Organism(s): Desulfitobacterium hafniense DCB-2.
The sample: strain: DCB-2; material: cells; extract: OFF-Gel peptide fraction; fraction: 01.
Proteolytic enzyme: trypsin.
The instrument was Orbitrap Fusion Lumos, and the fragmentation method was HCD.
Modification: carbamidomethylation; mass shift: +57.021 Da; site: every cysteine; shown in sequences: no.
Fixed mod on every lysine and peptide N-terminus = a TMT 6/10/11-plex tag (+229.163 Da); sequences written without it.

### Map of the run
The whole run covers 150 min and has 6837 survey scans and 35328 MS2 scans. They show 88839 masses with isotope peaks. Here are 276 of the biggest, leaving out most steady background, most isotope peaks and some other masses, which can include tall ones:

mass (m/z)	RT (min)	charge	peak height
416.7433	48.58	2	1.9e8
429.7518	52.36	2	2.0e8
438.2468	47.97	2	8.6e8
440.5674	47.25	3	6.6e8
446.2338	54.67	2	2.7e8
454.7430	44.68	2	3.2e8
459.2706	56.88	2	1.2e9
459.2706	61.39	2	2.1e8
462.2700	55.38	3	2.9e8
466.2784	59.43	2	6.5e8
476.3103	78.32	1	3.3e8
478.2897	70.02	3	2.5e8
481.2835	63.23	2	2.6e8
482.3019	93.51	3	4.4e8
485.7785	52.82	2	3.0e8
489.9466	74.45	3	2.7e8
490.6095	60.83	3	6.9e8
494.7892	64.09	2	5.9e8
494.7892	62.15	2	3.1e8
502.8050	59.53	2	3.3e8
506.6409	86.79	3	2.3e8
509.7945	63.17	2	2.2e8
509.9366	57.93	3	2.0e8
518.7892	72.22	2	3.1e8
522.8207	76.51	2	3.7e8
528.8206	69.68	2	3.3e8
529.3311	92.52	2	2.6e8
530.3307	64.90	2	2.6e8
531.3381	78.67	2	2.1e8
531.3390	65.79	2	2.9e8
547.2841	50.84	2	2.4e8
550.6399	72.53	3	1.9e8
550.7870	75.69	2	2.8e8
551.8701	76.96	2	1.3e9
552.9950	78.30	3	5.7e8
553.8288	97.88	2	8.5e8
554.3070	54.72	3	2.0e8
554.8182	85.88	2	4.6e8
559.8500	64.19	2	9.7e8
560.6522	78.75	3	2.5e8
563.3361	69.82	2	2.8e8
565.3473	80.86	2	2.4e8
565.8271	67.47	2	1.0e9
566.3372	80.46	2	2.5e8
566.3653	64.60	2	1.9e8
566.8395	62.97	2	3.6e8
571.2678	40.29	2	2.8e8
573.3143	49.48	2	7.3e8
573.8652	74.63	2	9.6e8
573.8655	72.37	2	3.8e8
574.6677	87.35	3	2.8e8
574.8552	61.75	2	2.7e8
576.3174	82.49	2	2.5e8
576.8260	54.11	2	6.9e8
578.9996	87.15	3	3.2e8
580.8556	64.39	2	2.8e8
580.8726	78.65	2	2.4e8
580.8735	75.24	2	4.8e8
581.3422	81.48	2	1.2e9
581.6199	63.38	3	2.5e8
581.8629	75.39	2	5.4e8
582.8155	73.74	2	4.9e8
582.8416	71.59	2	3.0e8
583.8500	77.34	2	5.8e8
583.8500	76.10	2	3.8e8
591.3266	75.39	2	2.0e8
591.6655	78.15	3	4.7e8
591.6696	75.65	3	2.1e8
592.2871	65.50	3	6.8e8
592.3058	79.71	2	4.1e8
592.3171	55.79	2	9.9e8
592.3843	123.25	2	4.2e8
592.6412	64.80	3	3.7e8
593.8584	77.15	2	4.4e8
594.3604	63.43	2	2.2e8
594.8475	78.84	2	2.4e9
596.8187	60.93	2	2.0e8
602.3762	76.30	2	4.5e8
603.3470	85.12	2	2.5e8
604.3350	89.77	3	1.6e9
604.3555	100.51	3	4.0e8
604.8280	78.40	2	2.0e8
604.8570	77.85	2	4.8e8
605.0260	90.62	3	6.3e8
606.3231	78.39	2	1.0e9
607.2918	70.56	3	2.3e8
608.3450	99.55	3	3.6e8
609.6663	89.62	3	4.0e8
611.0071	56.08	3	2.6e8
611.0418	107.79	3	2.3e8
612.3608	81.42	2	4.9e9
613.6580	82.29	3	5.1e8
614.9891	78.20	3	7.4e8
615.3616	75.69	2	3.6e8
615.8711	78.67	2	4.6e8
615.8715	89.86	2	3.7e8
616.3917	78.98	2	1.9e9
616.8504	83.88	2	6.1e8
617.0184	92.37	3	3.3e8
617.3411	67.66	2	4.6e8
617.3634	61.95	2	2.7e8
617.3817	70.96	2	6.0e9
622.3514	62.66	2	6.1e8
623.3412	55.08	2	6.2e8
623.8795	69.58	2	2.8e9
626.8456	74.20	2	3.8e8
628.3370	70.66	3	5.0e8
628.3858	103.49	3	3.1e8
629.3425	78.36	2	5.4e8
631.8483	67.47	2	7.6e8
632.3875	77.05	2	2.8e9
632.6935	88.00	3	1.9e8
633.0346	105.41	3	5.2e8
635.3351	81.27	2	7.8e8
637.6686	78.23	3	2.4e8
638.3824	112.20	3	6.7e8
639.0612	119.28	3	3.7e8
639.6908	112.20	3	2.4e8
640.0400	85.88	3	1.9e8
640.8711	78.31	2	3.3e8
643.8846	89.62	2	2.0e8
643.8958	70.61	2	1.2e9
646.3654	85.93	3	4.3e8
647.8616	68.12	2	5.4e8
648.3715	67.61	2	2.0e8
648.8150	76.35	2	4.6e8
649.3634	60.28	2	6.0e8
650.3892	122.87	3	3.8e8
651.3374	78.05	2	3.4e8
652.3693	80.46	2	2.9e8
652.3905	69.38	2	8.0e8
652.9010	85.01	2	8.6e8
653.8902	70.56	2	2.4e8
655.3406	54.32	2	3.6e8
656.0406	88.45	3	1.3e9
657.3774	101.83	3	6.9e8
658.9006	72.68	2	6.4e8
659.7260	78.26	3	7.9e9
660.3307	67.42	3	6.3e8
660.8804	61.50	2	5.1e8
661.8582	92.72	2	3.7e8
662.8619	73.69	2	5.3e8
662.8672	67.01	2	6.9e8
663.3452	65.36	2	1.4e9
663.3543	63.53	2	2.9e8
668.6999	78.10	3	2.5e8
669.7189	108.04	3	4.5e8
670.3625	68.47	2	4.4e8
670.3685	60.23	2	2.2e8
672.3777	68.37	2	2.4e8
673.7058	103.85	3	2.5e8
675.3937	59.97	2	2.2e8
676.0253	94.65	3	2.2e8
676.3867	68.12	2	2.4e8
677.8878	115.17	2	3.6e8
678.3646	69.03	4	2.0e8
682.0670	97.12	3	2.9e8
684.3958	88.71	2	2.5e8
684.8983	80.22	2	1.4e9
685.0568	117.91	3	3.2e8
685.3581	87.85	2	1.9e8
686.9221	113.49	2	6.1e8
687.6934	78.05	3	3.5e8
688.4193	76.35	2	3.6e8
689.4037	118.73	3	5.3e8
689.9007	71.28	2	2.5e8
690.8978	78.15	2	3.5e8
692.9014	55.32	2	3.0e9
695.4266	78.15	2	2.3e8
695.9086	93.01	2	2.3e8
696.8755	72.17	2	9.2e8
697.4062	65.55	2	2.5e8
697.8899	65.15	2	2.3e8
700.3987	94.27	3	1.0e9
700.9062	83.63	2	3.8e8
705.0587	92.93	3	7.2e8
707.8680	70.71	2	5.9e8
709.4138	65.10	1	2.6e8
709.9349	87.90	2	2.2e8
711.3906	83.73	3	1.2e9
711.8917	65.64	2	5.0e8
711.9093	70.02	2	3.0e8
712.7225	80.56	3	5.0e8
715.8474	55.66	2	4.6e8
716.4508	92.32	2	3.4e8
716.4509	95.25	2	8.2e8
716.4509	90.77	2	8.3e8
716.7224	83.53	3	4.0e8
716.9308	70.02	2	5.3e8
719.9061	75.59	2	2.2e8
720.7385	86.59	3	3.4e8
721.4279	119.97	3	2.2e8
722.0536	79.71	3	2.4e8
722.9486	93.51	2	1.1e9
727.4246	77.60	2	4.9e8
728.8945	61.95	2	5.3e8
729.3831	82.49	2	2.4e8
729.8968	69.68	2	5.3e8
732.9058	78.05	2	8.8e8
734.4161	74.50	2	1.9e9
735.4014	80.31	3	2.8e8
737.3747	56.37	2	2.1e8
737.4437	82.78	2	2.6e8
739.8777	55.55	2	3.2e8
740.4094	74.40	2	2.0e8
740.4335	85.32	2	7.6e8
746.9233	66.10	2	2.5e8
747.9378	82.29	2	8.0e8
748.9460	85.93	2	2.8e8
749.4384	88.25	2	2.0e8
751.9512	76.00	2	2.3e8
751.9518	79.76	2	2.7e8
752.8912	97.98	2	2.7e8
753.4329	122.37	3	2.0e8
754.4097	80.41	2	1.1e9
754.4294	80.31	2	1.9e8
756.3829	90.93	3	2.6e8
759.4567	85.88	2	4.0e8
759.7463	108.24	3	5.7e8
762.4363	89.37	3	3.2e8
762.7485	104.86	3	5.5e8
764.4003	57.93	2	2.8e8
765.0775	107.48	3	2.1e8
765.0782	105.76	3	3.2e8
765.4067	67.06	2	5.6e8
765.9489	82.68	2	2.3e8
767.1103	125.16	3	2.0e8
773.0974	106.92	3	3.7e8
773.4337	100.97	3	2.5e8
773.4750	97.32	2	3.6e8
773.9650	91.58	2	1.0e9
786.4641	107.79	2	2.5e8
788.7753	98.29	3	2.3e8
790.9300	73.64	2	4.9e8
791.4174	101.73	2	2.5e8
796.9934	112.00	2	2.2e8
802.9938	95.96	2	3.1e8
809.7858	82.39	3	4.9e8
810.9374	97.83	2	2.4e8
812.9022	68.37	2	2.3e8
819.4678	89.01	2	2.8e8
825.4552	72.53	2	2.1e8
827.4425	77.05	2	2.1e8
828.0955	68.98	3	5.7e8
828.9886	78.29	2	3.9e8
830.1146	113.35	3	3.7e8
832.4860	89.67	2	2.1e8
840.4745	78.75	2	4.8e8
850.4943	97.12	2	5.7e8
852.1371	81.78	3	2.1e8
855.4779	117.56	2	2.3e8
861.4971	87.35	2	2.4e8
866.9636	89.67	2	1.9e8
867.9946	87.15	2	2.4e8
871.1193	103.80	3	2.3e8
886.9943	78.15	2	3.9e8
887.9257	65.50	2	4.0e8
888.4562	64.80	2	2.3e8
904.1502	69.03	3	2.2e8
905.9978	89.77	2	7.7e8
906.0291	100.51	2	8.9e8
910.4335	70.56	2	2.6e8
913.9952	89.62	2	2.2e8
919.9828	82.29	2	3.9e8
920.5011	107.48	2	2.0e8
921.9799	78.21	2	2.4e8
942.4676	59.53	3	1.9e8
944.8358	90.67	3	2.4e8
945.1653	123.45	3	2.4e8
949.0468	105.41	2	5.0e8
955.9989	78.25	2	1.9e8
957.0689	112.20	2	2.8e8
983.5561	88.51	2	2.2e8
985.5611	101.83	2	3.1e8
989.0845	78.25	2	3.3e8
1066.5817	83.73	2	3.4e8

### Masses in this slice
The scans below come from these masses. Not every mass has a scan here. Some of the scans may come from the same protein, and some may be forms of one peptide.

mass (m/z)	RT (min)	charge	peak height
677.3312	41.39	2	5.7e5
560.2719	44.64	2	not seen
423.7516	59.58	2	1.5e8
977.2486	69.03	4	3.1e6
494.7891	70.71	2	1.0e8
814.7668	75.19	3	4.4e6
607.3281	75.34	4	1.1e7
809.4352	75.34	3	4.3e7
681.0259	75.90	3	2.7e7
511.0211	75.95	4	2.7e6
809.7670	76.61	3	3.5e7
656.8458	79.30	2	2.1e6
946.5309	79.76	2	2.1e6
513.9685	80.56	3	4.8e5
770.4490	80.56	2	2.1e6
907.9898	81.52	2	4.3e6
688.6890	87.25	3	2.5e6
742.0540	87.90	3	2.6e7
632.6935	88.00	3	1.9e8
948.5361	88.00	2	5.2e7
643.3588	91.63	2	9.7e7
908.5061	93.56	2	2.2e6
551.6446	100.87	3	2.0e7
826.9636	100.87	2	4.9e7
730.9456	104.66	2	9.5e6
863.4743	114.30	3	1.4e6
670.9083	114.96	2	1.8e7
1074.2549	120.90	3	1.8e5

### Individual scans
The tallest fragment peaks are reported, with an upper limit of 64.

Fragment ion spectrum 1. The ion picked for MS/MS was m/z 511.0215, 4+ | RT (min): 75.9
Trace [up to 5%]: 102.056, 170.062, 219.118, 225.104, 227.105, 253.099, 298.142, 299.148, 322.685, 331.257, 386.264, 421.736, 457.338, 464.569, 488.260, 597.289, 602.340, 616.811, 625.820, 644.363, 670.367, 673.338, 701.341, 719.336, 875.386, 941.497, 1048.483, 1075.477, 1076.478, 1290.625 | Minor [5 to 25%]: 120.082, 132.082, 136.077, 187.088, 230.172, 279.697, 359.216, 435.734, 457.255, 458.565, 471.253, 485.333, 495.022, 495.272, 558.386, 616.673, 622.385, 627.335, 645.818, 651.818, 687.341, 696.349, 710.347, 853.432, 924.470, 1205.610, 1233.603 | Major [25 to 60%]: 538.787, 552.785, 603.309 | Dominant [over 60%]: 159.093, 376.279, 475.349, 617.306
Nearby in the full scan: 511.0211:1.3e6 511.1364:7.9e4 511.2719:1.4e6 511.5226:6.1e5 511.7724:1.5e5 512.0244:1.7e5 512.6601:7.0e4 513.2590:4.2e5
Identified fragments:
376.279,y1 +K
475.349,y2 +V
622.385,y3 +M(+15.99)
359.216,b1 +E
488.260,b2 +E
644.363,b3 +R
322.685,b3^2
435.734,b5^2 +PE
941.497,b6 +A
471.253,b6^2
552.785,b7^2 +Y
1233.603,b8 +E
617.306,b8^2
710.347,b9^2 +W
457.338,y2-H2O
558.386,y3-CH4SO
627.335,b3-NH3
853.432,b5-NH3
924.470,b6-NH3
701.341,b9-H2O^2
1205.610,a8
495.022,precursor-CH4SO^4
227.105,internal-PE
298.142,internal-PEA
102.056,immonium E
136.077,immonium Y
159.093,immonium W
230.172,cleaved tag
495.272,precursor-CH4SO^4 M+1
Shortlist:
1. EERPEAYEWM(+15.99)VK | almost certain
Source protein: Dihydropteroate synthase DHPS (Dhaf_2792, B8FX97)

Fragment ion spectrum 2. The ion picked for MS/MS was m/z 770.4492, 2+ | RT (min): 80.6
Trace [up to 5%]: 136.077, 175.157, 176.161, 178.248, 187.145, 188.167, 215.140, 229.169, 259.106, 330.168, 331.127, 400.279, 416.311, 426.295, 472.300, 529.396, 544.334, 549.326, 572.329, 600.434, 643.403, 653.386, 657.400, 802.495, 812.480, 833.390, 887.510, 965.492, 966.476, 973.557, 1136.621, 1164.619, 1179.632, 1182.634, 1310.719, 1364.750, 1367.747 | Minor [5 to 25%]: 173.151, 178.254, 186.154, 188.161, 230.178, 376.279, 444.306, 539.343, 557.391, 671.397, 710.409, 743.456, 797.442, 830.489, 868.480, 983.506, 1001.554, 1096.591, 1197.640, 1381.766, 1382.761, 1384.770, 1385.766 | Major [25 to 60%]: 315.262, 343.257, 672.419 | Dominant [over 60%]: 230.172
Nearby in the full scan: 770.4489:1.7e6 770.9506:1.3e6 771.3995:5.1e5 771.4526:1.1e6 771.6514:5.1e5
Identified fragments:
376.279,y1 +K
539.343,y2 +Y
653.386,y3 +N
710.409,y4 +G
797.442,y5 +S
868.480,y6 +A
983.506,y7 +D
1096.591,y8 +I
1197.640,y9 +T
343.257,b1 +I
444.306,b2 +T
557.391,b3 +I
672.419,b4 +D
743.456,b5 +A
830.489,b6 +S
887.510,b7 +G
1001.554,b8 +N
1164.619,b9 +Y
965.492,y7-H2O
966.476,y7-NH3
1179.632,y9-H2O
426.295,b2-H2O
812.480,b6-H2O
315.262,a1
416.311,a2
529.396,a3
802.495,a6
973.557,a8
1136.621,a9
187.145,internal-TI-CO
215.140,internal-TI
259.106,internal-SGN
330.168,internal-TID
331.127,internal-DASG
136.077,immonium Y
230.172,cleaved tag
Shortlist:
1. ITIDASGNYK | almost certain
Source protein: Rhodanese domain protein (Dhaf_1513, B8FP40)

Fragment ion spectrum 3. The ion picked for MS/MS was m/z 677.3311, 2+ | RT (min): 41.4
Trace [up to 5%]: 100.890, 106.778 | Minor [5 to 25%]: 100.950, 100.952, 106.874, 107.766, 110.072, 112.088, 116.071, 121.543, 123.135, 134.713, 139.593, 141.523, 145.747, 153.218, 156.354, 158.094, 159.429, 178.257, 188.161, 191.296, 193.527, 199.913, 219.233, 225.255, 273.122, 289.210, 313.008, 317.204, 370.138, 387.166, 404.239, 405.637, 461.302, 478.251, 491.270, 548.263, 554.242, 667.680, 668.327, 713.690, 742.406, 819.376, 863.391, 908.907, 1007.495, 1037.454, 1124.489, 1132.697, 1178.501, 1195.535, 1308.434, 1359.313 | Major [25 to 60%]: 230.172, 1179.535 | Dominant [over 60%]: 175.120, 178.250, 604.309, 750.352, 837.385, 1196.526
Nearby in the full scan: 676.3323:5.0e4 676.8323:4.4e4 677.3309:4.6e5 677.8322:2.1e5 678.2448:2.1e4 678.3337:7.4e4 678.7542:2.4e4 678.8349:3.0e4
Identified fragments:
175.120,y1 +R
604.309,y5
863.391,y8 +SGD
1037.454,y10 +SS
317.204,b1 +S
404.239,b2 +S
491.270,b3 +S
750.352,b6 +SGD
837.385,b7 +S
1179.535,b10 +IND
158.094,y1-NH3
273.122,y2-NH3
387.166,y3-NH3
819.376,b7-H2O
289.210,a1
668.327,precursor-H2O^2
112.088,immonium R-NH3
230.172,cleaved tag
Shortlist:
1. SSSSGDSINDR | almost certain
Source protein: Molybdopterin oxidoreductase (Dhaf_1956, B8FR81)

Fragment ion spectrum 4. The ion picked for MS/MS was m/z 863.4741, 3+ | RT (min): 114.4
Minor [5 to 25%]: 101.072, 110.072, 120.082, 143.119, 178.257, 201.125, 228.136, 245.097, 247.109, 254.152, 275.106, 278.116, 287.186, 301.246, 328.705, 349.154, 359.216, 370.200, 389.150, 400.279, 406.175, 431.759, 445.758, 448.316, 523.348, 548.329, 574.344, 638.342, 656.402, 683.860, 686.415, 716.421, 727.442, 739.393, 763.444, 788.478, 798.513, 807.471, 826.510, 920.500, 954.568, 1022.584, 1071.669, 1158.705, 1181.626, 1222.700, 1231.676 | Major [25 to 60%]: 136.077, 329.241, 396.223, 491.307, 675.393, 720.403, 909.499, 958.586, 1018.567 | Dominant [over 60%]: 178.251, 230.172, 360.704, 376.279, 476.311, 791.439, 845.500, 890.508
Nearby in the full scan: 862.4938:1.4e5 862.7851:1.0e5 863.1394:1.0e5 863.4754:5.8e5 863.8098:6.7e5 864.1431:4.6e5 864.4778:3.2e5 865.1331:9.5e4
Identified fragments:
376.279,y1 +K
491.307,y2 +D
638.342,y3 +M(+15.99)
739.393,y4 +T
370.200,y4^2
909.499,y6 +GL
1022.584,y7 +I
1222.700,y9 +SL
329.241,b1 +V
476.311,b2 +F
720.403,b4 +PM(+15.99)
791.439,b5 +A
890.508,b6 +V
1018.567,b7 +Q
1181.626,b8 +Y
574.344,y3-CH4SO
675.393,y4-CH4SO
788.478,y5-CH4SO
845.500,y6-CH4SO
958.586,y7-CH4SO
1071.669,y8-CH4SO
1158.705,y9-CH4SO
656.402,b4-CH4SO
727.442,b5-CH4SO
826.510,b6-CH4SO
954.568,b7-CH4SO
1231.676,b9-CH4SO
301.246,a1
448.316,a2
763.444,a5
201.125,internal-SL
228.136,internal-VQ
245.097,internal-PM(+15.99)
278.116,internal-YN
349.154,internal-YNA
406.175,internal-QYN
101.072,immonium Q
120.082,immonium F
136.077,immonium Y
230.172,cleaved tag
Shortlist:
1. VFPM(+15.99)AVQYNASLIGLTM(+15.99)DK | almost certain
Source protein: Dihydropteroate synthase DHPS (Dhaf_2792, B8FX97)

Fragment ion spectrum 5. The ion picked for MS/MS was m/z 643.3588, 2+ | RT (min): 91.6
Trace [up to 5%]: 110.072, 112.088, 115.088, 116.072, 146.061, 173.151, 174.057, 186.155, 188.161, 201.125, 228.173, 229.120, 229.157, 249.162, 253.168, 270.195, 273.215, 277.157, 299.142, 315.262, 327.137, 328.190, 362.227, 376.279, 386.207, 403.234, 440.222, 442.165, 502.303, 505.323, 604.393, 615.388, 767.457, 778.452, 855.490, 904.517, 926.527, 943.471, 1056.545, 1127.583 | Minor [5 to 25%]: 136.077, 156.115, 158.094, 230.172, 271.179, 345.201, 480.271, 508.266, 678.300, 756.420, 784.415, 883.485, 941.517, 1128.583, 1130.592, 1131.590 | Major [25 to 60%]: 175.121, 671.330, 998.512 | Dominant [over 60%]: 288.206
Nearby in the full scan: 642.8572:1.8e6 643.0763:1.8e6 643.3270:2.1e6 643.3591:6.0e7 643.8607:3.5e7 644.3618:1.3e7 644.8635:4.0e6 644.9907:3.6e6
Identified fragments:
175.121,y1 +R
288.206,y2 +L
403.234,y3 +D
502.303,y4 +V
615.388,y5 +I
778.452,y6 +Y
941.517,y7 +Y
345.201,b1 +D
508.266,b2 +Y
671.330,b3 +Y
784.415,b4 +I
883.485,b5 +V
998.512,b6 +D
158.094,y1-NH3
270.195,y2-H2O
271.179,y2-NH3
386.207,y3-NH3
480.271,a2
756.420,a4
855.490,a5
201.125,internal-DL-CO
229.120,internal-DL
249.162,internal-YI-CO
277.157,internal-YI
299.142,internal-YY-CO
327.137,internal-YY
328.190,internal-IVD
440.222,internal-YYI
112.088,immonium R-NH3
136.077,immonium Y
230.172,cleaved tag
Shortlist:
1. DYYIVDLR | almost certain
Source protein: Rhodanese domain protein (Dhaf_1513, B8FP40)

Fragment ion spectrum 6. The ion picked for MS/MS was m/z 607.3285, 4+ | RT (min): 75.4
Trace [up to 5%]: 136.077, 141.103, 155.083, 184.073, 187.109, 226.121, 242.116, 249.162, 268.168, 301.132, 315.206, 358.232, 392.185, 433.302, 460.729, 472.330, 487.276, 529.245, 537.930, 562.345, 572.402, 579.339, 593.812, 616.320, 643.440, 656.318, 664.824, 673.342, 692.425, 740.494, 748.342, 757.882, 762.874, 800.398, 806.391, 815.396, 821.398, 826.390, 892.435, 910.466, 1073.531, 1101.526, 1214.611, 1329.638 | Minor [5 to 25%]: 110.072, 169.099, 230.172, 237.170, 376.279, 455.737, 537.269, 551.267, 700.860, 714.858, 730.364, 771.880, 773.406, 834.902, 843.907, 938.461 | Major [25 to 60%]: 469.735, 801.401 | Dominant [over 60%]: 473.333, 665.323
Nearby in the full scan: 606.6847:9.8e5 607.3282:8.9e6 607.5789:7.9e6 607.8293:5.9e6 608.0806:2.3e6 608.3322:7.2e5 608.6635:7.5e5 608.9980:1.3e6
Identified fragments:
376.279,y1 +K
473.333,y2 +P
237.170,y2^2
572.402,y3 +V
643.440,y4 +A
740.494,y5 +P
358.232,b1 +Q
487.276,b2 +E
616.320,b3 +E
673.342,b4 +G
730.364,b5 +G
801.401,b6 +A
938.461,b7 +H
469.735,b7^2
1101.526,b8 +Y
551.267,b8^2
1214.611,b9 +L
1329.638,b10 +D
665.323,b10^2
714.858,b11^2 +V
771.880,b12^2 +N
815.396,b13^2 +S
843.907,b14^2 +G
892.435,b15^2 +P
656.318,b4-NH3
460.729,b7-H2O^2
762.874,b12-H2O^2
806.391,b13-H2O^2
834.902,b14-H2O^2
773.406,a6
910.466,a7
1073.531,a8
141.103,internal-PA-CO
155.083,internal-GP
169.099,internal-PA
226.121,internal-GPA
242.116,internal-SGP
268.168,internal-PAV
301.132,internal-HY
392.185,internal-YLD
529.245,internal-HYLD
110.072,immonium H
136.077,immonium Y
230.172,cleaved tag
Shortlist:
1. QEEGGAHYLDVNSGPAVPK | almost certain
Source protein: Dihydropteroate synthase DHPS (Dhaf_2792, B8FX97)

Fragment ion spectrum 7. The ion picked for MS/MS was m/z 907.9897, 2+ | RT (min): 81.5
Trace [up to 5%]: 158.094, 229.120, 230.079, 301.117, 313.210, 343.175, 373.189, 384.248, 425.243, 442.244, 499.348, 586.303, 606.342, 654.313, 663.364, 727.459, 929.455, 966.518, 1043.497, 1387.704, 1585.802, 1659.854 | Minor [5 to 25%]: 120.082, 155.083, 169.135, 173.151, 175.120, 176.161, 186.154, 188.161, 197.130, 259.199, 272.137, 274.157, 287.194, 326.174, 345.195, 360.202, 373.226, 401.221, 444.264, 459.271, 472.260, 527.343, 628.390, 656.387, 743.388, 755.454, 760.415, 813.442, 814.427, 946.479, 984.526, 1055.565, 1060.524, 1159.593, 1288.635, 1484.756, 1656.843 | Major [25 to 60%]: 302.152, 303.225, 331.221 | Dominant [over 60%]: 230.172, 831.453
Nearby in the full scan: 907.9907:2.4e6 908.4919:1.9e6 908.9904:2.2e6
Identified fragments:
175.120,y1 +R
360.202,y3 +AN
459.271,y4 +V
606.342,y5 +F
663.364,y6 +G
760.415,y7 +P
831.453,y8 +A
946.479,y9 +D
1060.524,y10 +N
1159.593,y11 +V
1288.635,y12 +E
1387.704,y13 +V
1484.756,y14 +P
331.221,b1 +T
527.343,b3 +PV
656.387,b4 +E
755.454,b5 +V
984.526,b7 +ND
1055.565,b8 +A
158.094,y1-NH3
272.137,y2-NH3
343.175,y3-NH3
442.244,y4-NH3
743.388,y7-NH3
814.427,y8-NH3
929.455,y9-NH3
1043.497,y10-NH3
966.518,b7-H2O
303.225,a1
499.348,a3
628.390,a4
727.459,a5
155.083,internal-PG
169.135,internal-PV-CO
197.130,internal-PV
229.120,internal-VE
230.079,internal-ND
301.117,internal-NDA
302.152,internal-PGF
326.174,internal-PVE
373.189,internal-APGF
401.221,internal-PGFV
425.243,internal-PVEV
472.260,internal-PGFVA
586.303,internal-PGFVAN
654.313,internal-PVEVND
120.082,immonium F
230.172,cleaved tag
Shortlist:
1. TPVEVNDAPGFVANR | almost certain
Source protein: 3-hydroxybutyryl-CoA dehydrogenase (Dhaf_2864, B8FXG8)

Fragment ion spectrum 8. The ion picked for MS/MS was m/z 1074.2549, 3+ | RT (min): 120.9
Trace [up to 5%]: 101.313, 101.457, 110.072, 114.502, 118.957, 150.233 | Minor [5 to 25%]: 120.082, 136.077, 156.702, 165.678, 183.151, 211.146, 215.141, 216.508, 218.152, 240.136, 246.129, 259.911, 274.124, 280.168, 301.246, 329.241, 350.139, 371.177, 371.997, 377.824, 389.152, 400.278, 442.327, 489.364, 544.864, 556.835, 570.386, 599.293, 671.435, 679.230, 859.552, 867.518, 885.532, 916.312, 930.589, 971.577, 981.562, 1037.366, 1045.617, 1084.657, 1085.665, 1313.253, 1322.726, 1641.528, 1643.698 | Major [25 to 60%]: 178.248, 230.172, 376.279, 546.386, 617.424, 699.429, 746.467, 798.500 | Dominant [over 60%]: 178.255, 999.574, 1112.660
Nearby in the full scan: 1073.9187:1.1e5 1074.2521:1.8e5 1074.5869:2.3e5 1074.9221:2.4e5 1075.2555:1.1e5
Identified fragments:
376.279,y1 +K
489.364,y2 +L
546.386,y3 +G
617.424,y4 +A
746.467,y5 +E
859.552,y6 +I
930.589,y7 +A
1045.617,y8 +D
1322.726,y10 +NY
329.241,b1 +V
442.327,b2 +I
570.386,b3 +Q
699.429,b4 +E
798.500,b5 +V
885.532,b6 +S
999.574,b7 +N
1112.660,b8 +L
867.518,b6-H2O
981.562,b7-H2O
301.246,a1
671.435,a4
971.577,a7
183.151,internal-LP-CO
211.146,internal-LP
246.129,internal-LC-CO
274.124,internal-LC
350.139,internal-YDA
371.177,internal-PLC
389.152,internal-CLD
599.293,internal-PLCLD
136.077,immonium Y
230.172,cleaved tag
Shortlist:
1. VIQEVSNLPLCLDSTNYDAIEAGLK | almost certain
Source protein: Dihydropteroate synthase DHPS (Dhaf_2792, B8FX97)

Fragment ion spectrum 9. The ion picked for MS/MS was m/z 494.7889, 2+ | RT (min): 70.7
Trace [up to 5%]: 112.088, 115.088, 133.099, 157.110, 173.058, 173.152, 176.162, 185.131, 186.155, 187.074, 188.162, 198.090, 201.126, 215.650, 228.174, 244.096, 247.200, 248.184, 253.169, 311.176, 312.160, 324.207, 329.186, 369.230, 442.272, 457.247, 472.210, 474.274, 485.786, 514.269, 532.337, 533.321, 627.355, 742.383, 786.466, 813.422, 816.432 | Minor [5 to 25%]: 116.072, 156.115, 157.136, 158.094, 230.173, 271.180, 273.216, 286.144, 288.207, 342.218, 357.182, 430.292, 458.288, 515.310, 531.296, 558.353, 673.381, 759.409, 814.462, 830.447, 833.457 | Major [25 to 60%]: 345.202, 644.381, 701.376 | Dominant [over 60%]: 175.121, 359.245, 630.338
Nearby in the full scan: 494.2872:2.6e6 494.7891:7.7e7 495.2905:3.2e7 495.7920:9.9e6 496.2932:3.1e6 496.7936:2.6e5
Identified fragments:
175.121,y1 +R
288.207,y2 +L
359.245,y3 +A
474.274,y4 +D
531.296,y5 +G
644.381,y6 +I
345.202,b1 +D
458.288,b2 +I
515.310,b3 +G
630.338,b4 +D
701.376,b5 +A
814.462,b6 +L
157.110,y1-H2O
158.094,y1-NH3
271.180,y2-NH3
342.218,y3-NH3
457.247,y4-NH3
514.269,y5-NH3
627.355,y6-NH3
430.292,a2
673.381,a5
786.466,a6
485.786,precursor-H2O^2
157.136,internal-AL-CO
173.058,internal-GD
185.131,internal-AL
187.074,internal-DA
244.096,internal-GDA
286.144,internal-IGD
357.182,internal-IGDA
112.088,immonium R-NH3
230.173,cleaved tag
Shortlist:
1. DIGDALR | almost certain
Source protein: Dihydropteroate synthase DHPS (Dhaf_2792, B8FX97)

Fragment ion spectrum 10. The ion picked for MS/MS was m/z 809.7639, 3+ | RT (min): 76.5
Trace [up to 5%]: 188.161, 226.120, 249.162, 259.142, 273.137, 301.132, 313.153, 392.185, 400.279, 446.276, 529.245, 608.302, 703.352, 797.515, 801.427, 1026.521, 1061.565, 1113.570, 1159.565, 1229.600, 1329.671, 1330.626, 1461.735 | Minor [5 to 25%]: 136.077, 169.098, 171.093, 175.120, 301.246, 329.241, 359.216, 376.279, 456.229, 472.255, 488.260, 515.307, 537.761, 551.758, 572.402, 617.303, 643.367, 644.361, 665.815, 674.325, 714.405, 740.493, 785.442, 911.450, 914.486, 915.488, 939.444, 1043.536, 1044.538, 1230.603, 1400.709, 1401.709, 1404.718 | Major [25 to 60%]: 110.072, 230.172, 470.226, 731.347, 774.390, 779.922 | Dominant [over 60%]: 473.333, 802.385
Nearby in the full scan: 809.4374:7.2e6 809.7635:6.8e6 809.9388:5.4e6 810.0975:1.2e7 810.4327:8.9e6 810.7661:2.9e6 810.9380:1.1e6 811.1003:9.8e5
Compared with scan 6, this peptide measures about 0.98 Da heavier. The peaks in common include that scan's y1, y2, y3 and y5. Shifted by that mass: scan 6's b1 to 359.216, b2 to 488.260, b3 to 617.303, b4 to 674.325, b5 to 731.347.
Identified fragments:
376.279,y1 +K
473.333,y2 +P
572.402,y3 +V
740.493,y5 +PA
797.515,y6 +G
359.216,b1 +Q(+0.98)
488.260,b2 +E
617.303,b3 +E
674.325,b4 +G
731.347,b5 +G
802.385,b6 +A
939.444,b7 +H
470.226,b7^2
551.758,b8^2 +Y
608.302,b9^2 +L
1330.626,b10 +D
665.815,b10^2
1026.521,y18-NH3^2
703.352,a5
774.390,a6
911.450,a7
169.098,internal-PA
226.120,internal-GPA
273.137,internal-HY-CO
301.132,internal-HY
313.153,internal-SGPA
392.185,internal-YLD
529.245,internal-HYLD
110.072,immonium H
136.077,immonium Y
230.172,cleaved tag
Shortlist:
1. Q(+0.98)EEGGAHYLDVNSGPAVPK | almost certain
Source protein: Dihydropteroate synthase DHPS (Dhaf_2792, B8FX97)

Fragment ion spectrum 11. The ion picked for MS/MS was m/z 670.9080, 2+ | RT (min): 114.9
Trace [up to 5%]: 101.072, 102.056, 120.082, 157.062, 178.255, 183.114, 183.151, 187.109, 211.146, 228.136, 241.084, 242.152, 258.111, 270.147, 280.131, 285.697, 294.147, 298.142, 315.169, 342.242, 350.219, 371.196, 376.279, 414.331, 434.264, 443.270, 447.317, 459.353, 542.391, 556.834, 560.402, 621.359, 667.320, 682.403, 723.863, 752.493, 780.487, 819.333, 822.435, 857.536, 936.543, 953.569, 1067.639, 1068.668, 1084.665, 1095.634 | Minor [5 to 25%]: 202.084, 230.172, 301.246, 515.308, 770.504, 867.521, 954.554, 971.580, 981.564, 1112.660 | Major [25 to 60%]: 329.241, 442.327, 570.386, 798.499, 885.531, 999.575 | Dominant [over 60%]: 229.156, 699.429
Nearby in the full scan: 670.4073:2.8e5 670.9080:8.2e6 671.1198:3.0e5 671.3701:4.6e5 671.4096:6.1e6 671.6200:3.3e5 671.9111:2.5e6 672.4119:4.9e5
Relative to scan 8, this peptide measures about 1879.94 Da lighter. Shared peaks include that scan's b1, b2, b3, b4, b5, b6, b7 and b8.
Identified fragments:
229.156,y2 +PL
342.242,y3 +L
329.241,b1 +V
442.327,b2 +I
570.386,b3 +Q
699.429,b4 +E
798.499,b5 +V
885.531,b6 +S
999.575,b7 +N
1112.660,b8 +L
211.146,y2-H2O
682.403,b4-NH3
780.487,b5-H2O
867.521,b6-H2O
981.564,b7-H2O
1095.634,b8-NH3
301.246,a1
414.331,a2
542.391,a3
770.504,a5
857.536,a6
971.580,a7
1084.665,a8
187.109,internal-VS
202.084,internal-SN
228.136,internal-NL
242.152,internal-IQ
258.111,internal-QE
315.169,internal-SNL
371.196,internal-IQE
101.072,immonium Q
102.056,immonium E
230.172,cleaved tag
Shortlist:
1. VIQEVSNLPL | almost certain
Source protein: Dihydropteroate synthase DHPS (Dhaf_2792, B8FX97)

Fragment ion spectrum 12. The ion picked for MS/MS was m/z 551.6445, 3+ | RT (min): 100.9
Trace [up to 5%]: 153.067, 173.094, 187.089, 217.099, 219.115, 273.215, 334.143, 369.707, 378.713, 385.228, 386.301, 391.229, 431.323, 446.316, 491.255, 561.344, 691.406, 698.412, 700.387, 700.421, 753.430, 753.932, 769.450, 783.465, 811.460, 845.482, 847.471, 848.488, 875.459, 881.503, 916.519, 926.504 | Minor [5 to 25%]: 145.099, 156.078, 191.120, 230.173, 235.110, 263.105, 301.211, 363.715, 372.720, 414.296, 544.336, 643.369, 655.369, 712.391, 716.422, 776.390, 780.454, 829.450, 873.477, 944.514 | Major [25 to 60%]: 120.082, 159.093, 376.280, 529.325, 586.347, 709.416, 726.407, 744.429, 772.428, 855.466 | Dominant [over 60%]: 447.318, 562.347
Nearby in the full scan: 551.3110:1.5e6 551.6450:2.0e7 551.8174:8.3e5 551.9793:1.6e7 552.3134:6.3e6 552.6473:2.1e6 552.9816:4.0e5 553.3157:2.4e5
Identified fragments:
376.280,y1 +K
447.318,y2 +A
562.347,y3 +D
709.416,y4 +F
780.454,y5 +A
881.503,y6 +T
301.211,b1 +A
414.296,b2 +L
529.325,b3 +D
586.347,b4 +G
772.428,b5 +W
873.477,b6 +T
944.514,b7 +A
544.336,y3-H2O
691.406,y4-H2O
855.466,b6-H2O
926.504,b7-H2O
273.215,a1
386.301,a2
744.429,a5
845.482,a6
916.519,a7
145.099,internal-TA-CO
173.094,internal-TA
191.120,internal-AF-CO
219.115,internal-AF
235.110,internal-FD-CO
263.105,internal-FD
334.143,internal-AFD
120.082,immonium F
159.093,immonium W
230.173,cleaved tag
Shortlist:
1. ALDGWTAFDAK | almost certain
Source protein: Rhodanese domain protein (Dhaf_1513, B8FP40)

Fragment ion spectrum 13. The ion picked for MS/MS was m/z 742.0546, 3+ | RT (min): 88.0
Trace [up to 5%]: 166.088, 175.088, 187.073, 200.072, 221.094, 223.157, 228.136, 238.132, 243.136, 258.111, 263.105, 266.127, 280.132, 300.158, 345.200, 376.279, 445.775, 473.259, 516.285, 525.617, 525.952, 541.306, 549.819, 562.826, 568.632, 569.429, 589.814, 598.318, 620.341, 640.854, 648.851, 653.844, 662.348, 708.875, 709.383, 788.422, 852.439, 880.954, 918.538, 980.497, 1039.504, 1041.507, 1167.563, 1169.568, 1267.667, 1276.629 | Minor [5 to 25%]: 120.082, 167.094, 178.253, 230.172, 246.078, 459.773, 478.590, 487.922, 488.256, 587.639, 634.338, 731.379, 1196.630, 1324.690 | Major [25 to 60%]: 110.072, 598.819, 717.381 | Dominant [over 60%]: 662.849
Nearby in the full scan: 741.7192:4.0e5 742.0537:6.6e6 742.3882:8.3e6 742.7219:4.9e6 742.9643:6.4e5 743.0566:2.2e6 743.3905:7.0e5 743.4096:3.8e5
Identified fragments:
166.088,y1 +F
280.132,y2 +N
345.200,b1 +D
918.538,b4 +KSE
459.773,b4^2
541.306,b5^2 +Y
1196.630,b6 +D
598.819,b6^2
1267.667,b7 +A
634.338,b7^2
1324.690,b8 +G
662.849,b8^2
731.379,b9^2 +H
852.439,b11^2 +IE
880.954,b12^2 +G
263.105,y2-NH3
589.814,b6-H2O^2
653.844,b8-H2O^2
187.073,internal-DA
228.136,internal-LN
243.136,internal-IE
258.111,internal-EGA
266.127,internal-AGH
300.158,internal-IEG
110.072,immonium H
120.082,immonium F
230.172,cleaved tag
Shortlist:
1. DKSEYDAGHIEGALNF | almost certain
Source protein: Rhodanese domain protein (Dhaf_1513, B8FP40)

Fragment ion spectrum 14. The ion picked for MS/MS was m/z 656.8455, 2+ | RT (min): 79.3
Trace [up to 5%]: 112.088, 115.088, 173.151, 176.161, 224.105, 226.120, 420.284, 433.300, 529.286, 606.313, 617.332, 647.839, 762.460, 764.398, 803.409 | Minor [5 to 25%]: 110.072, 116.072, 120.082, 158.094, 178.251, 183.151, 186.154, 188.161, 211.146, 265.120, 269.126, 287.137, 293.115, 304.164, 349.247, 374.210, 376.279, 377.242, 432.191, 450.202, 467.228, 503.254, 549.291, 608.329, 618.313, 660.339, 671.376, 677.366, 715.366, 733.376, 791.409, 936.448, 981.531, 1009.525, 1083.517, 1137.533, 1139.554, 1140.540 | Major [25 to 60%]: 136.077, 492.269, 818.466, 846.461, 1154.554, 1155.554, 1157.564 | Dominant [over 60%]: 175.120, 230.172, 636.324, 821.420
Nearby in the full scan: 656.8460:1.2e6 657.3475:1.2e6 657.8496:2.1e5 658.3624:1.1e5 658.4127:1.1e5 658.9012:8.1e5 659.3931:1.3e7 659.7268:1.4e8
Identified fragments:
175.120,y1 +R
304.164,y2 +E
467.228,y3 +Y
677.366,y5 +PL
764.398,y6 +S
821.420,y7 +G
936.448,y8 +D
377.242,b1 +F
492.269,b2 +D
549.291,b3 +G
636.324,b4 +S
733.376,b5 +P
846.461,b6 +L
1009.525,b7 +Y
158.094,y1-NH3
287.137,y2-NH3
450.202,y3-NH3
660.339,y5-NH3
803.409,y7-H2O
618.313,b4-H2O
715.366,b5-H2O
349.247,a1
608.329,a4
818.466,a6
981.531,a7
647.839,precursor-H2O^2
183.151,internal-PL-CO
211.146,internal-PL
265.120,internal-YE-CO
293.115,internal-YE
374.210,internal-PLY
503.254,internal-PLYE
112.088,immonium R-NH3
120.082,immonium F
136.077,immonium Y
230.172,cleaved tag
Shortlist:
1. FDGSPLYER | almost certain
Source protein: 1,4-alpha-glucan branching enzyme GlgB (glgB, Q24VW3)

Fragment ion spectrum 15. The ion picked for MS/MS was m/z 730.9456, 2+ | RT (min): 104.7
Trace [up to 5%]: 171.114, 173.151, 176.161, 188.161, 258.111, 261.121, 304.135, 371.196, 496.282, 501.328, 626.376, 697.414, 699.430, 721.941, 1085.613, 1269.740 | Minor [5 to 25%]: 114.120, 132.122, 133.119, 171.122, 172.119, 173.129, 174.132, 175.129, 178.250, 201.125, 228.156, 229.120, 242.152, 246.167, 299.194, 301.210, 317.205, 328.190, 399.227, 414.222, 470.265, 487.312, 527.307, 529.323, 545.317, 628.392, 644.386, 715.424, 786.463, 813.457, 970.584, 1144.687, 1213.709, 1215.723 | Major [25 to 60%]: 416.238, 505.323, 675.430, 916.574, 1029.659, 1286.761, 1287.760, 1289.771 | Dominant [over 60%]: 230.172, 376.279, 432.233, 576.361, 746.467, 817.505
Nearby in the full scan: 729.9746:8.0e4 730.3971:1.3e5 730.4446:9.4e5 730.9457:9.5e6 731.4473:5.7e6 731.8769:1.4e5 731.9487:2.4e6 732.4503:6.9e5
Identified fragments: -
Shortlist: unidentified

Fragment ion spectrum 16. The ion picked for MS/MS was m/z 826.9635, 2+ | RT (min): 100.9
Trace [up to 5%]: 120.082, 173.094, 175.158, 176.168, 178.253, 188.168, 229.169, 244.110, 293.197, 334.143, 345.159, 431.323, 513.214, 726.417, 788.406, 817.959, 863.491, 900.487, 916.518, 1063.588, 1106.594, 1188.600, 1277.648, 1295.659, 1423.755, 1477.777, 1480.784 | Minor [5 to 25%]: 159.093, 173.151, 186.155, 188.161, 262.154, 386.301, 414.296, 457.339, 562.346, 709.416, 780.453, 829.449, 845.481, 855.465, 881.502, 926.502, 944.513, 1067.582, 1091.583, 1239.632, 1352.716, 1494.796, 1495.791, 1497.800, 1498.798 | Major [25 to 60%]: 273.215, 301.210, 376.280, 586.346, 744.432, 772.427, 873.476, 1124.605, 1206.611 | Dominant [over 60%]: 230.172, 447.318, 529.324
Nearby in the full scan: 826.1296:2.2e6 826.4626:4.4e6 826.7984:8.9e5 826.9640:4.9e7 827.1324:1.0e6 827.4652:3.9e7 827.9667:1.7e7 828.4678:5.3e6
The same neutral mass as scan 12, at another charge and at about the same time. Shared peaks include that scan's b6, b7, y1, y2, y3, y4, y5 and y6.
Identified fragments:
376.280,y1 +K
447.318,y2 +A
562.346,y3 +D
709.416,y4 +F
780.453,y5 +A
881.502,y6 +T
1067.582,y7 +W
1124.605,y8 +G
1239.632,y9 +D
1352.716,y10 +L
301.210,b1 +A
414.296,b2 +L
529.324,b3 +D
586.346,b4 +G
772.427,b5 +W
873.476,b6 +T
944.513,b7 +A
1091.583,b8 +F
1206.611,b9 +D
1277.648,b10 +A
863.491,y6-H2O
1106.594,y8-H2O
855.465,b6-H2O
926.502,b7-H2O
1188.600,b9-H2O
273.215,a1
386.301,a2
744.432,a5
845.481,a6
916.518,a7
1063.588,a8
817.959,precursor-H2O^2
173.094,internal-TA
244.110,internal-GW
334.143,internal-AFD
345.159,internal-GWT
120.082,immonium F
159.093,immonium W
230.172,cleaved tag
Shortlist:
1. ALDGWTAFDAK | almost certain
Source protein: Rhodanese domain protein (Dhaf_1513, B8FP40)

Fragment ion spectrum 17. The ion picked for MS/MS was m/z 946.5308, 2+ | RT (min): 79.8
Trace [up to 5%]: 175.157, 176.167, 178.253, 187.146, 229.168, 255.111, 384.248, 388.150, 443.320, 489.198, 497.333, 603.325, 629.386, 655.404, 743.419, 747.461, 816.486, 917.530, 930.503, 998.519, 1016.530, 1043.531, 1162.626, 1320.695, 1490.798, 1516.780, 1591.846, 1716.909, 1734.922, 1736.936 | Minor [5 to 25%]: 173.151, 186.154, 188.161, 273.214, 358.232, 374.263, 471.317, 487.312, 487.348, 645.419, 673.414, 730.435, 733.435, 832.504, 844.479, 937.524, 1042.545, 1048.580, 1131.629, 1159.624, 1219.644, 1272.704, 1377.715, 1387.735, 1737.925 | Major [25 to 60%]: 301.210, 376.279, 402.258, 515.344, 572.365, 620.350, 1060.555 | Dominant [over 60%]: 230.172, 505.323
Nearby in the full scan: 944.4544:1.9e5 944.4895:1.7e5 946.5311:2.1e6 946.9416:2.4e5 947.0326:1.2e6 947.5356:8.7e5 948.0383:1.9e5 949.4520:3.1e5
Identified fragments:
376.279,y1 +K
505.323,y2 +E
620.350,y3 +D
733.435,y4 +I
832.504,y5 +V
1048.580,y7 +TD
1162.626,y8 +N
1219.644,y9 +G
1320.695,y10 +T
1377.715,y11 +G
1490.798,y12 +L
1591.846,y13 +T
301.210,b1 +A
402.258,b2 +T
515.344,b3 +L
572.365,b4 +G
673.414,b5 +T
730.435,b6 +G
844.479,b7 +N
1060.555,b9 +TD
1159.624,b10 +V
1272.704,b11 +I
1387.735,b12 +D
1516.780,b13 +E
487.312,y2-H2O
603.325,y3-NH3
930.503,y6-NH3
384.248,b2-H2O
497.333,b3-H2O
655.404,b5-H2O
1042.545,b9-H2O
1043.531,b9-NH3
273.214,a1
374.263,a2
487.348,a3
645.419,a5
816.486,a7
1131.629,a10
937.524,precursor-H2O^2
388.150,internal-GNTD
230.172,cleaved tag
Shortlist:
1. ATLGTGNTDVIDEK | almost certain
Source protein: Rhodanese domain protein (Dhaf_1513, B8FP40)

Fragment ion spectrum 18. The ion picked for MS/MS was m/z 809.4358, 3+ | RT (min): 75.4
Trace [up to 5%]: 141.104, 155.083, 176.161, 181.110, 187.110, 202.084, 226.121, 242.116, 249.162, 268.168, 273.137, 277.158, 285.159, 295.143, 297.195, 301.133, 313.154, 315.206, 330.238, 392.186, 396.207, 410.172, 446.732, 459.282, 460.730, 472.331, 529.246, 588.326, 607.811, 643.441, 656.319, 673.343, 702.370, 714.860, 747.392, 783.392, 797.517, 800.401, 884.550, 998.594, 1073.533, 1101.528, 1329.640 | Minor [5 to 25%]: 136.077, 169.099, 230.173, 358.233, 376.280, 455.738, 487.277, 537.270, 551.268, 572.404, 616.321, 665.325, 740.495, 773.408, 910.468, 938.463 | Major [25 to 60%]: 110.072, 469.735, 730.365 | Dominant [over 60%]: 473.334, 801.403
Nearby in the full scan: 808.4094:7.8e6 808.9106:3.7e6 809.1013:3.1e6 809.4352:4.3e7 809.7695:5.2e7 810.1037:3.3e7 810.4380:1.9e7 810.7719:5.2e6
Same neutral mass as scan 6, at another charge and at about the same time. The peaks in common include scan 6's b10, b10^2, b11^2, y1, y2, y3, y4 and y5.
Identified fragments:
376.280,y1 +K
473.334,y2 +P
572.404,y3 +V
643.441,y4 +A
740.495,y5 +P
797.517,y6 +G
884.550,y7 +S
998.594,y8 +N
358.233,b1 +Q
487.277,b2 +E
616.321,b3 +E
673.343,b4 +G
730.365,b5 +G
801.403,b6 +A
938.463,b7 +H
469.735,b7^2
1101.528,b8 +Y
551.268,b8^2
607.811,b9^2 +L
1329.640,b10 +D
665.325,b10^2
714.860,b11^2 +V
656.319,b4-NH3
783.392,b6-H2O
460.730,b7-H2O^2
330.238,a1
459.282,a2
588.326,a3
702.370,a5
773.408,a6
910.468,a7
1073.533,a8
141.104,internal-PA-CO
155.083,internal-GP
169.099,internal-PA
202.084,internal-NS
226.121,internal-GPA
242.116,internal-SGP
249.162,internal-YL-CO
268.168,internal-PAV
273.137,internal-HY-CO
277.158,internal-YL
301.133,internal-HY
313.154,internal-SGPA
392.186,internal-YLD
529.246,internal-HYLD
110.072,immonium H
136.077,immonium Y
230.173,cleaved tag
Shortlist:
1. QEEGGAHYLDVNSGPAVPK | almost certain
Source protein: Dihydropteroate synthase DHPS (Dhaf_2792, B8FX97)

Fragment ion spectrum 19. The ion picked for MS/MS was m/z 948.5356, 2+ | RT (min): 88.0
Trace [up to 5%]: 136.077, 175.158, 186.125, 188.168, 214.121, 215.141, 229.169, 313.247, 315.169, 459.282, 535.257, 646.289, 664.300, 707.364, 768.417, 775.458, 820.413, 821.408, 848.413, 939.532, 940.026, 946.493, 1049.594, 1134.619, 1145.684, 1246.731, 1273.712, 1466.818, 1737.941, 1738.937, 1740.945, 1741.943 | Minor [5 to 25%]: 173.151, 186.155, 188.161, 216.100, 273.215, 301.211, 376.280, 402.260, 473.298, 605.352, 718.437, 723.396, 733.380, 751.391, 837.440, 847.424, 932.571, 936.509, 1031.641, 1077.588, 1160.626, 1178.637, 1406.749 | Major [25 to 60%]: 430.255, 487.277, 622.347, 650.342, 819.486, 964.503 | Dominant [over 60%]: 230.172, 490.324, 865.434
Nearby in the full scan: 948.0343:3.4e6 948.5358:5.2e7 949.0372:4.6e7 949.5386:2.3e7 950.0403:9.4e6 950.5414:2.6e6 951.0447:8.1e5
Identified fragments:
376.280,y1 +K
490.324,y2 +N
605.352,y3 +D
718.437,y4 +L
819.486,y5 +T
932.571,y6 +I
1031.641,y7 +V
1145.684,y8 +N
1246.731,y9 +T
1466.818,y11 +GY
301.211,b1 +A
430.255,b2 +E
487.277,b3 +G
650.342,b4 +Y
751.391,b5 +T
865.434,b6 +N
964.503,b7 +V
1077.588,b8 +I
1178.637,b9 +T
1406.749,b11 +LD
473.298,y2-NH3
733.380,b5-H2O
847.424,b6-H2O
848.413,b6-NH3
946.493,b7-H2O
1160.626,b9-H2O
1273.712,b10-H2O
273.215,a1
402.260,a2
459.282,a3
622.347,a4
723.396,a5
837.440,a6
936.509,a7
1049.594,a8
939.532,precursor-H2O^2
940.026,precursor-NH3^2
186.125,internal-NV-CO
214.121,internal-NV
215.141,internal-IT
216.100,internal-TN
315.169,internal-TNV
136.077,immonium Y
230.172,cleaved tag
Shortlist:
1. AEGYTNVITLDNK | almost certain
Source protein: Rhodanese domain protein (Dhaf_1513, B8FP40)

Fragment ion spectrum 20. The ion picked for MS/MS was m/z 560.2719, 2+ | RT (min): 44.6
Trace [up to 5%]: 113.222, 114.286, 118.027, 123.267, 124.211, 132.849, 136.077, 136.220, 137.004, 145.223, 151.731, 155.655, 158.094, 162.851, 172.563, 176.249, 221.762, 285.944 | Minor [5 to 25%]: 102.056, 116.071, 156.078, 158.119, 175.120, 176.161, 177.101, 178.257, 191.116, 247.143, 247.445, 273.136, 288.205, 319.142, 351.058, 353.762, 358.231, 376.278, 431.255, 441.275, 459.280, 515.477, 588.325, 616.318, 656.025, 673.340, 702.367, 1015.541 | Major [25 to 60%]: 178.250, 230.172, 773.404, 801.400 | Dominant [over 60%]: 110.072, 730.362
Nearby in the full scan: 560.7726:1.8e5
Compared with scan 6, the neutral mass is about 1306.76 Da lighter. Shared peaks include that scan's b1, b3, b4, b5 and b6.
Identified fragments:
319.142,y2 +HY
358.231,b1 +Q
616.318,b3 +EE
673.340,b4 +G
730.362,b5 +G
801.400,b6 +A
459.280,a2
588.325,a3
702.367,a5
773.404,a6
102.056,immonium E
110.072,immonium H
136.077,immonium Y
230.172,cleaved tag
Shortlist:
1. QEEGGAHY | highly likely
Source protein: Dihydropteroate synthase DHPS (Dhaf_2792, B8FX97)

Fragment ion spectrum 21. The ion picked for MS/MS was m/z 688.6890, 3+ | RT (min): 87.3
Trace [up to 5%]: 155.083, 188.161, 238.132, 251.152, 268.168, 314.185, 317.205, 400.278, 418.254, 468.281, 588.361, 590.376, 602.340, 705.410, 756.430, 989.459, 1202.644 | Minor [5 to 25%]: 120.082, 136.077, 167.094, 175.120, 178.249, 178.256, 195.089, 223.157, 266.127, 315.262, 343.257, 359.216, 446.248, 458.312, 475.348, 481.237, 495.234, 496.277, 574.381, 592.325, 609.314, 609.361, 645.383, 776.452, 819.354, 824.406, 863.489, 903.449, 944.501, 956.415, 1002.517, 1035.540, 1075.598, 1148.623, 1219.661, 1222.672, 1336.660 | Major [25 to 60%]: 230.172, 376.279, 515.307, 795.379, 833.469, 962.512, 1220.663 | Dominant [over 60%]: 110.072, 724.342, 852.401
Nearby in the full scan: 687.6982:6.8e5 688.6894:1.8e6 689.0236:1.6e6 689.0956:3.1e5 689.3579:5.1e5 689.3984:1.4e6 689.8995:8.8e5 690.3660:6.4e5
Identified fragments:
175.120,y1 +R
592.325,y5
705.410,y6 +L
776.452,y7 +A
833.469,y8 +G
962.512,y9 +E
1075.598,y10 +I
317.205,b1 +S
446.248,b2 +E
609.314,b3 +Y
724.342,b4 +D
795.379,b5 +A
852.401,b6 +G
989.459,b7 +H
495.234,b7^2
314.185,y3-NH3
944.501,y9-H2O
418.254,a2
824.406,a6
167.094,internal-GH-CO
195.089,internal-GH
223.157,internal-HI-CO
251.152,internal-HI
266.127,internal-AGH
110.072,immonium H
120.082,immonium F
136.077,immonium Y
230.172,cleaved tag
Shortlist:
1. SEYDAGHIEGALNFGVR | almost certain
Source protein: Rhodanese domain protein (Dhaf_1513, B8FP40)

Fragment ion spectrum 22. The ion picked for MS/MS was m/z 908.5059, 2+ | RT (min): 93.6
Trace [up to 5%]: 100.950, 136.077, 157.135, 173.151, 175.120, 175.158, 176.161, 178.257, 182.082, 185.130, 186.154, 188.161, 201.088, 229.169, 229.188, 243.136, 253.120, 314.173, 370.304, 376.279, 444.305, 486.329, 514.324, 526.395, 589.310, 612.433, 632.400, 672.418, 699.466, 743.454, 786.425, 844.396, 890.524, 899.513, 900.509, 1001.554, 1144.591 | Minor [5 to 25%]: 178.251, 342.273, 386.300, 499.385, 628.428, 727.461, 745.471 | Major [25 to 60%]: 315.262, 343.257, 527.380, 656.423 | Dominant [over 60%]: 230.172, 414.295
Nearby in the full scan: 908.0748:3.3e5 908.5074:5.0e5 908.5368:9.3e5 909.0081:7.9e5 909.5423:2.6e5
Against scan 2, the neutral mass is about 276.11 Da heavier. The peaks in common include that scan's b1, b2, b4, b5 and b8. Moved by the same mass: scan 2's y6 to 1144.591 (y8 here).
Identified fragments:
1144.591,y8
343.257,b1 +I
444.305,b2 +T
672.418,b4 +ID
743.454,b5 +A
1001.554,b8 +SGN
315.262,a1
136.077,immonium Y
230.172,cleaved tag
Shortlist:
1. ITIDASGNYKFE | highly likely
Source protein: Rhodanese domain protein (Dhaf_1513, B8FP40)

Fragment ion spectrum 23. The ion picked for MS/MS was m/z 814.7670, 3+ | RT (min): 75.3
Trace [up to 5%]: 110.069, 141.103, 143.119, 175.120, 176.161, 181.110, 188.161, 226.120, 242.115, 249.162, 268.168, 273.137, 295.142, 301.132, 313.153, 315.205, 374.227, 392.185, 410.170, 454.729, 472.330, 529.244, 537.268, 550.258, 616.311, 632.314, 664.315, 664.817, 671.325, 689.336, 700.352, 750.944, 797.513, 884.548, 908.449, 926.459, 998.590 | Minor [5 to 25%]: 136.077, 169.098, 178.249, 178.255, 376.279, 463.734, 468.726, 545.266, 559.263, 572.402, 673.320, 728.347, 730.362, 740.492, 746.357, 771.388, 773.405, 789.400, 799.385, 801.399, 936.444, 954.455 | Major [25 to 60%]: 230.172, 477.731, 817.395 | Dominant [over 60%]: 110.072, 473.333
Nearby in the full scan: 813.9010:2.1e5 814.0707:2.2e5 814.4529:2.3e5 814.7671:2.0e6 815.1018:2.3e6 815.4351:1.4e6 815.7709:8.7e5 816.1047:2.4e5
Identified fragments: -
Shortlist: unknown

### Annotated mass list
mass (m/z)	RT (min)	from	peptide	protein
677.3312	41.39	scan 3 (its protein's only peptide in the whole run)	SSSSGDSINDR	Molybdopterin oxidoreductase (B8FR81) (rests on one peptide)
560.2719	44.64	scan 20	QEEGGAHY	Dihydropteroate synthase DHPS (B8FX97)
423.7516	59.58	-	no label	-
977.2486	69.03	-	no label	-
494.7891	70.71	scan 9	DIGDALR	Dihydropteroate synthase DHPS (B8FX97)
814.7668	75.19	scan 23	no label	-
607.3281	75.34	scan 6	QEEGGAHYLDVNSGPAVPK	Dihydropteroate synthase DHPS (B8FX97)
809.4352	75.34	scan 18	QEEGGAHYLDVNSGPAVPK	Dihydropteroate synthase DHPS (B8FX97)
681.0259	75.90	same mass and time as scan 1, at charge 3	EERPEAYEWM(+15.99)VK	Dihydropteroate synthase DHPS (B8FX97)
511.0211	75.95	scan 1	EERPEAYEWM(+15.99)VK	Dihydropteroate synthase DHPS (B8FX97)
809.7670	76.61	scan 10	Q(+0.98)EEGGAHYLDVNSGPAVPK	Dihydropteroate synthase DHPS (B8FX97)
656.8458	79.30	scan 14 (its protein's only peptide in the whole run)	FDGSPLYER	glgB (rests on one peptide)
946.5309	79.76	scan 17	ATLGTGNTDVIDEK	Rhodanese domain protein (B8FP40)
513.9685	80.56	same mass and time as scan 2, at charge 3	ITIDASGNYK	Rhodanese domain protein (B8FP40)
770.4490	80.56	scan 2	ITIDASGNYK	Rhodanese domain protein (B8FP40)
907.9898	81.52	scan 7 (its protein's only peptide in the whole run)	TPVEVNDAPGFVANR	3-hydroxybutyryl-CoA dehydrogenase (B8FXG8) (rests on one peptide)
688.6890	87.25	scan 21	SEYDAGHIEGALNFGVR	Rhodanese domain protein (B8FP40)
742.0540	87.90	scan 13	DKSEYDAGHIEGALNF	Rhodanese domain protein (B8FP40)
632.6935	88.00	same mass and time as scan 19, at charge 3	AEGYTNVITLDNK	Rhodanese domain protein (B8FP40)
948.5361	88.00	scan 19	AEGYTNVITLDNK	Rhodanese domain protein (B8FP40)
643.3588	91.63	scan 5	DYYIVDLR	Rhodanese domain protein (B8FP40)
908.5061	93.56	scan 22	ITIDASGNYKFE	Rhodanese domain protein (B8FP40)
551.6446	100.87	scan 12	ALDGWTAFDAK	Rhodanese domain protein (B8FP40)
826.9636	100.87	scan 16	ALDGWTAFDAK	Rhodanese domain protein (B8FP40)
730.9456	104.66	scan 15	no label	-
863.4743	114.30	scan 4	VFPM(+15.99)AVQYNASLIGLTM(+15.99)DK	Dihydropteroate synthase DHPS (B8FX97)
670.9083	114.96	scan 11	VIQEVSNLPL	Dihydropteroate synthase DHPS (B8FX97)
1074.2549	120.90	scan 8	VIQEVSNLPLCLDSTNYDAIEAGLK	Dihydropteroate synthase DHPS (B8FX97)

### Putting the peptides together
- Scans 1, 4, 6, 8, 9, 10, 11, 18 and 20: 7 peptides of Dihydropteroate synthase DHPS (Dhaf_2792, B8FX97). These scans cover residues 14-20, 34-89 and 110-128 of its 264 residues.
- Scans 2, 5, 12, 13, 16, 17, 19, 21 and 22: 8 peptides of Rhodanese domain protein (Dhaf_1513, B8FP40). These scans cover residues 85-92, 113-126, 163-173, 212-230 and 274-298 of its 298 residues.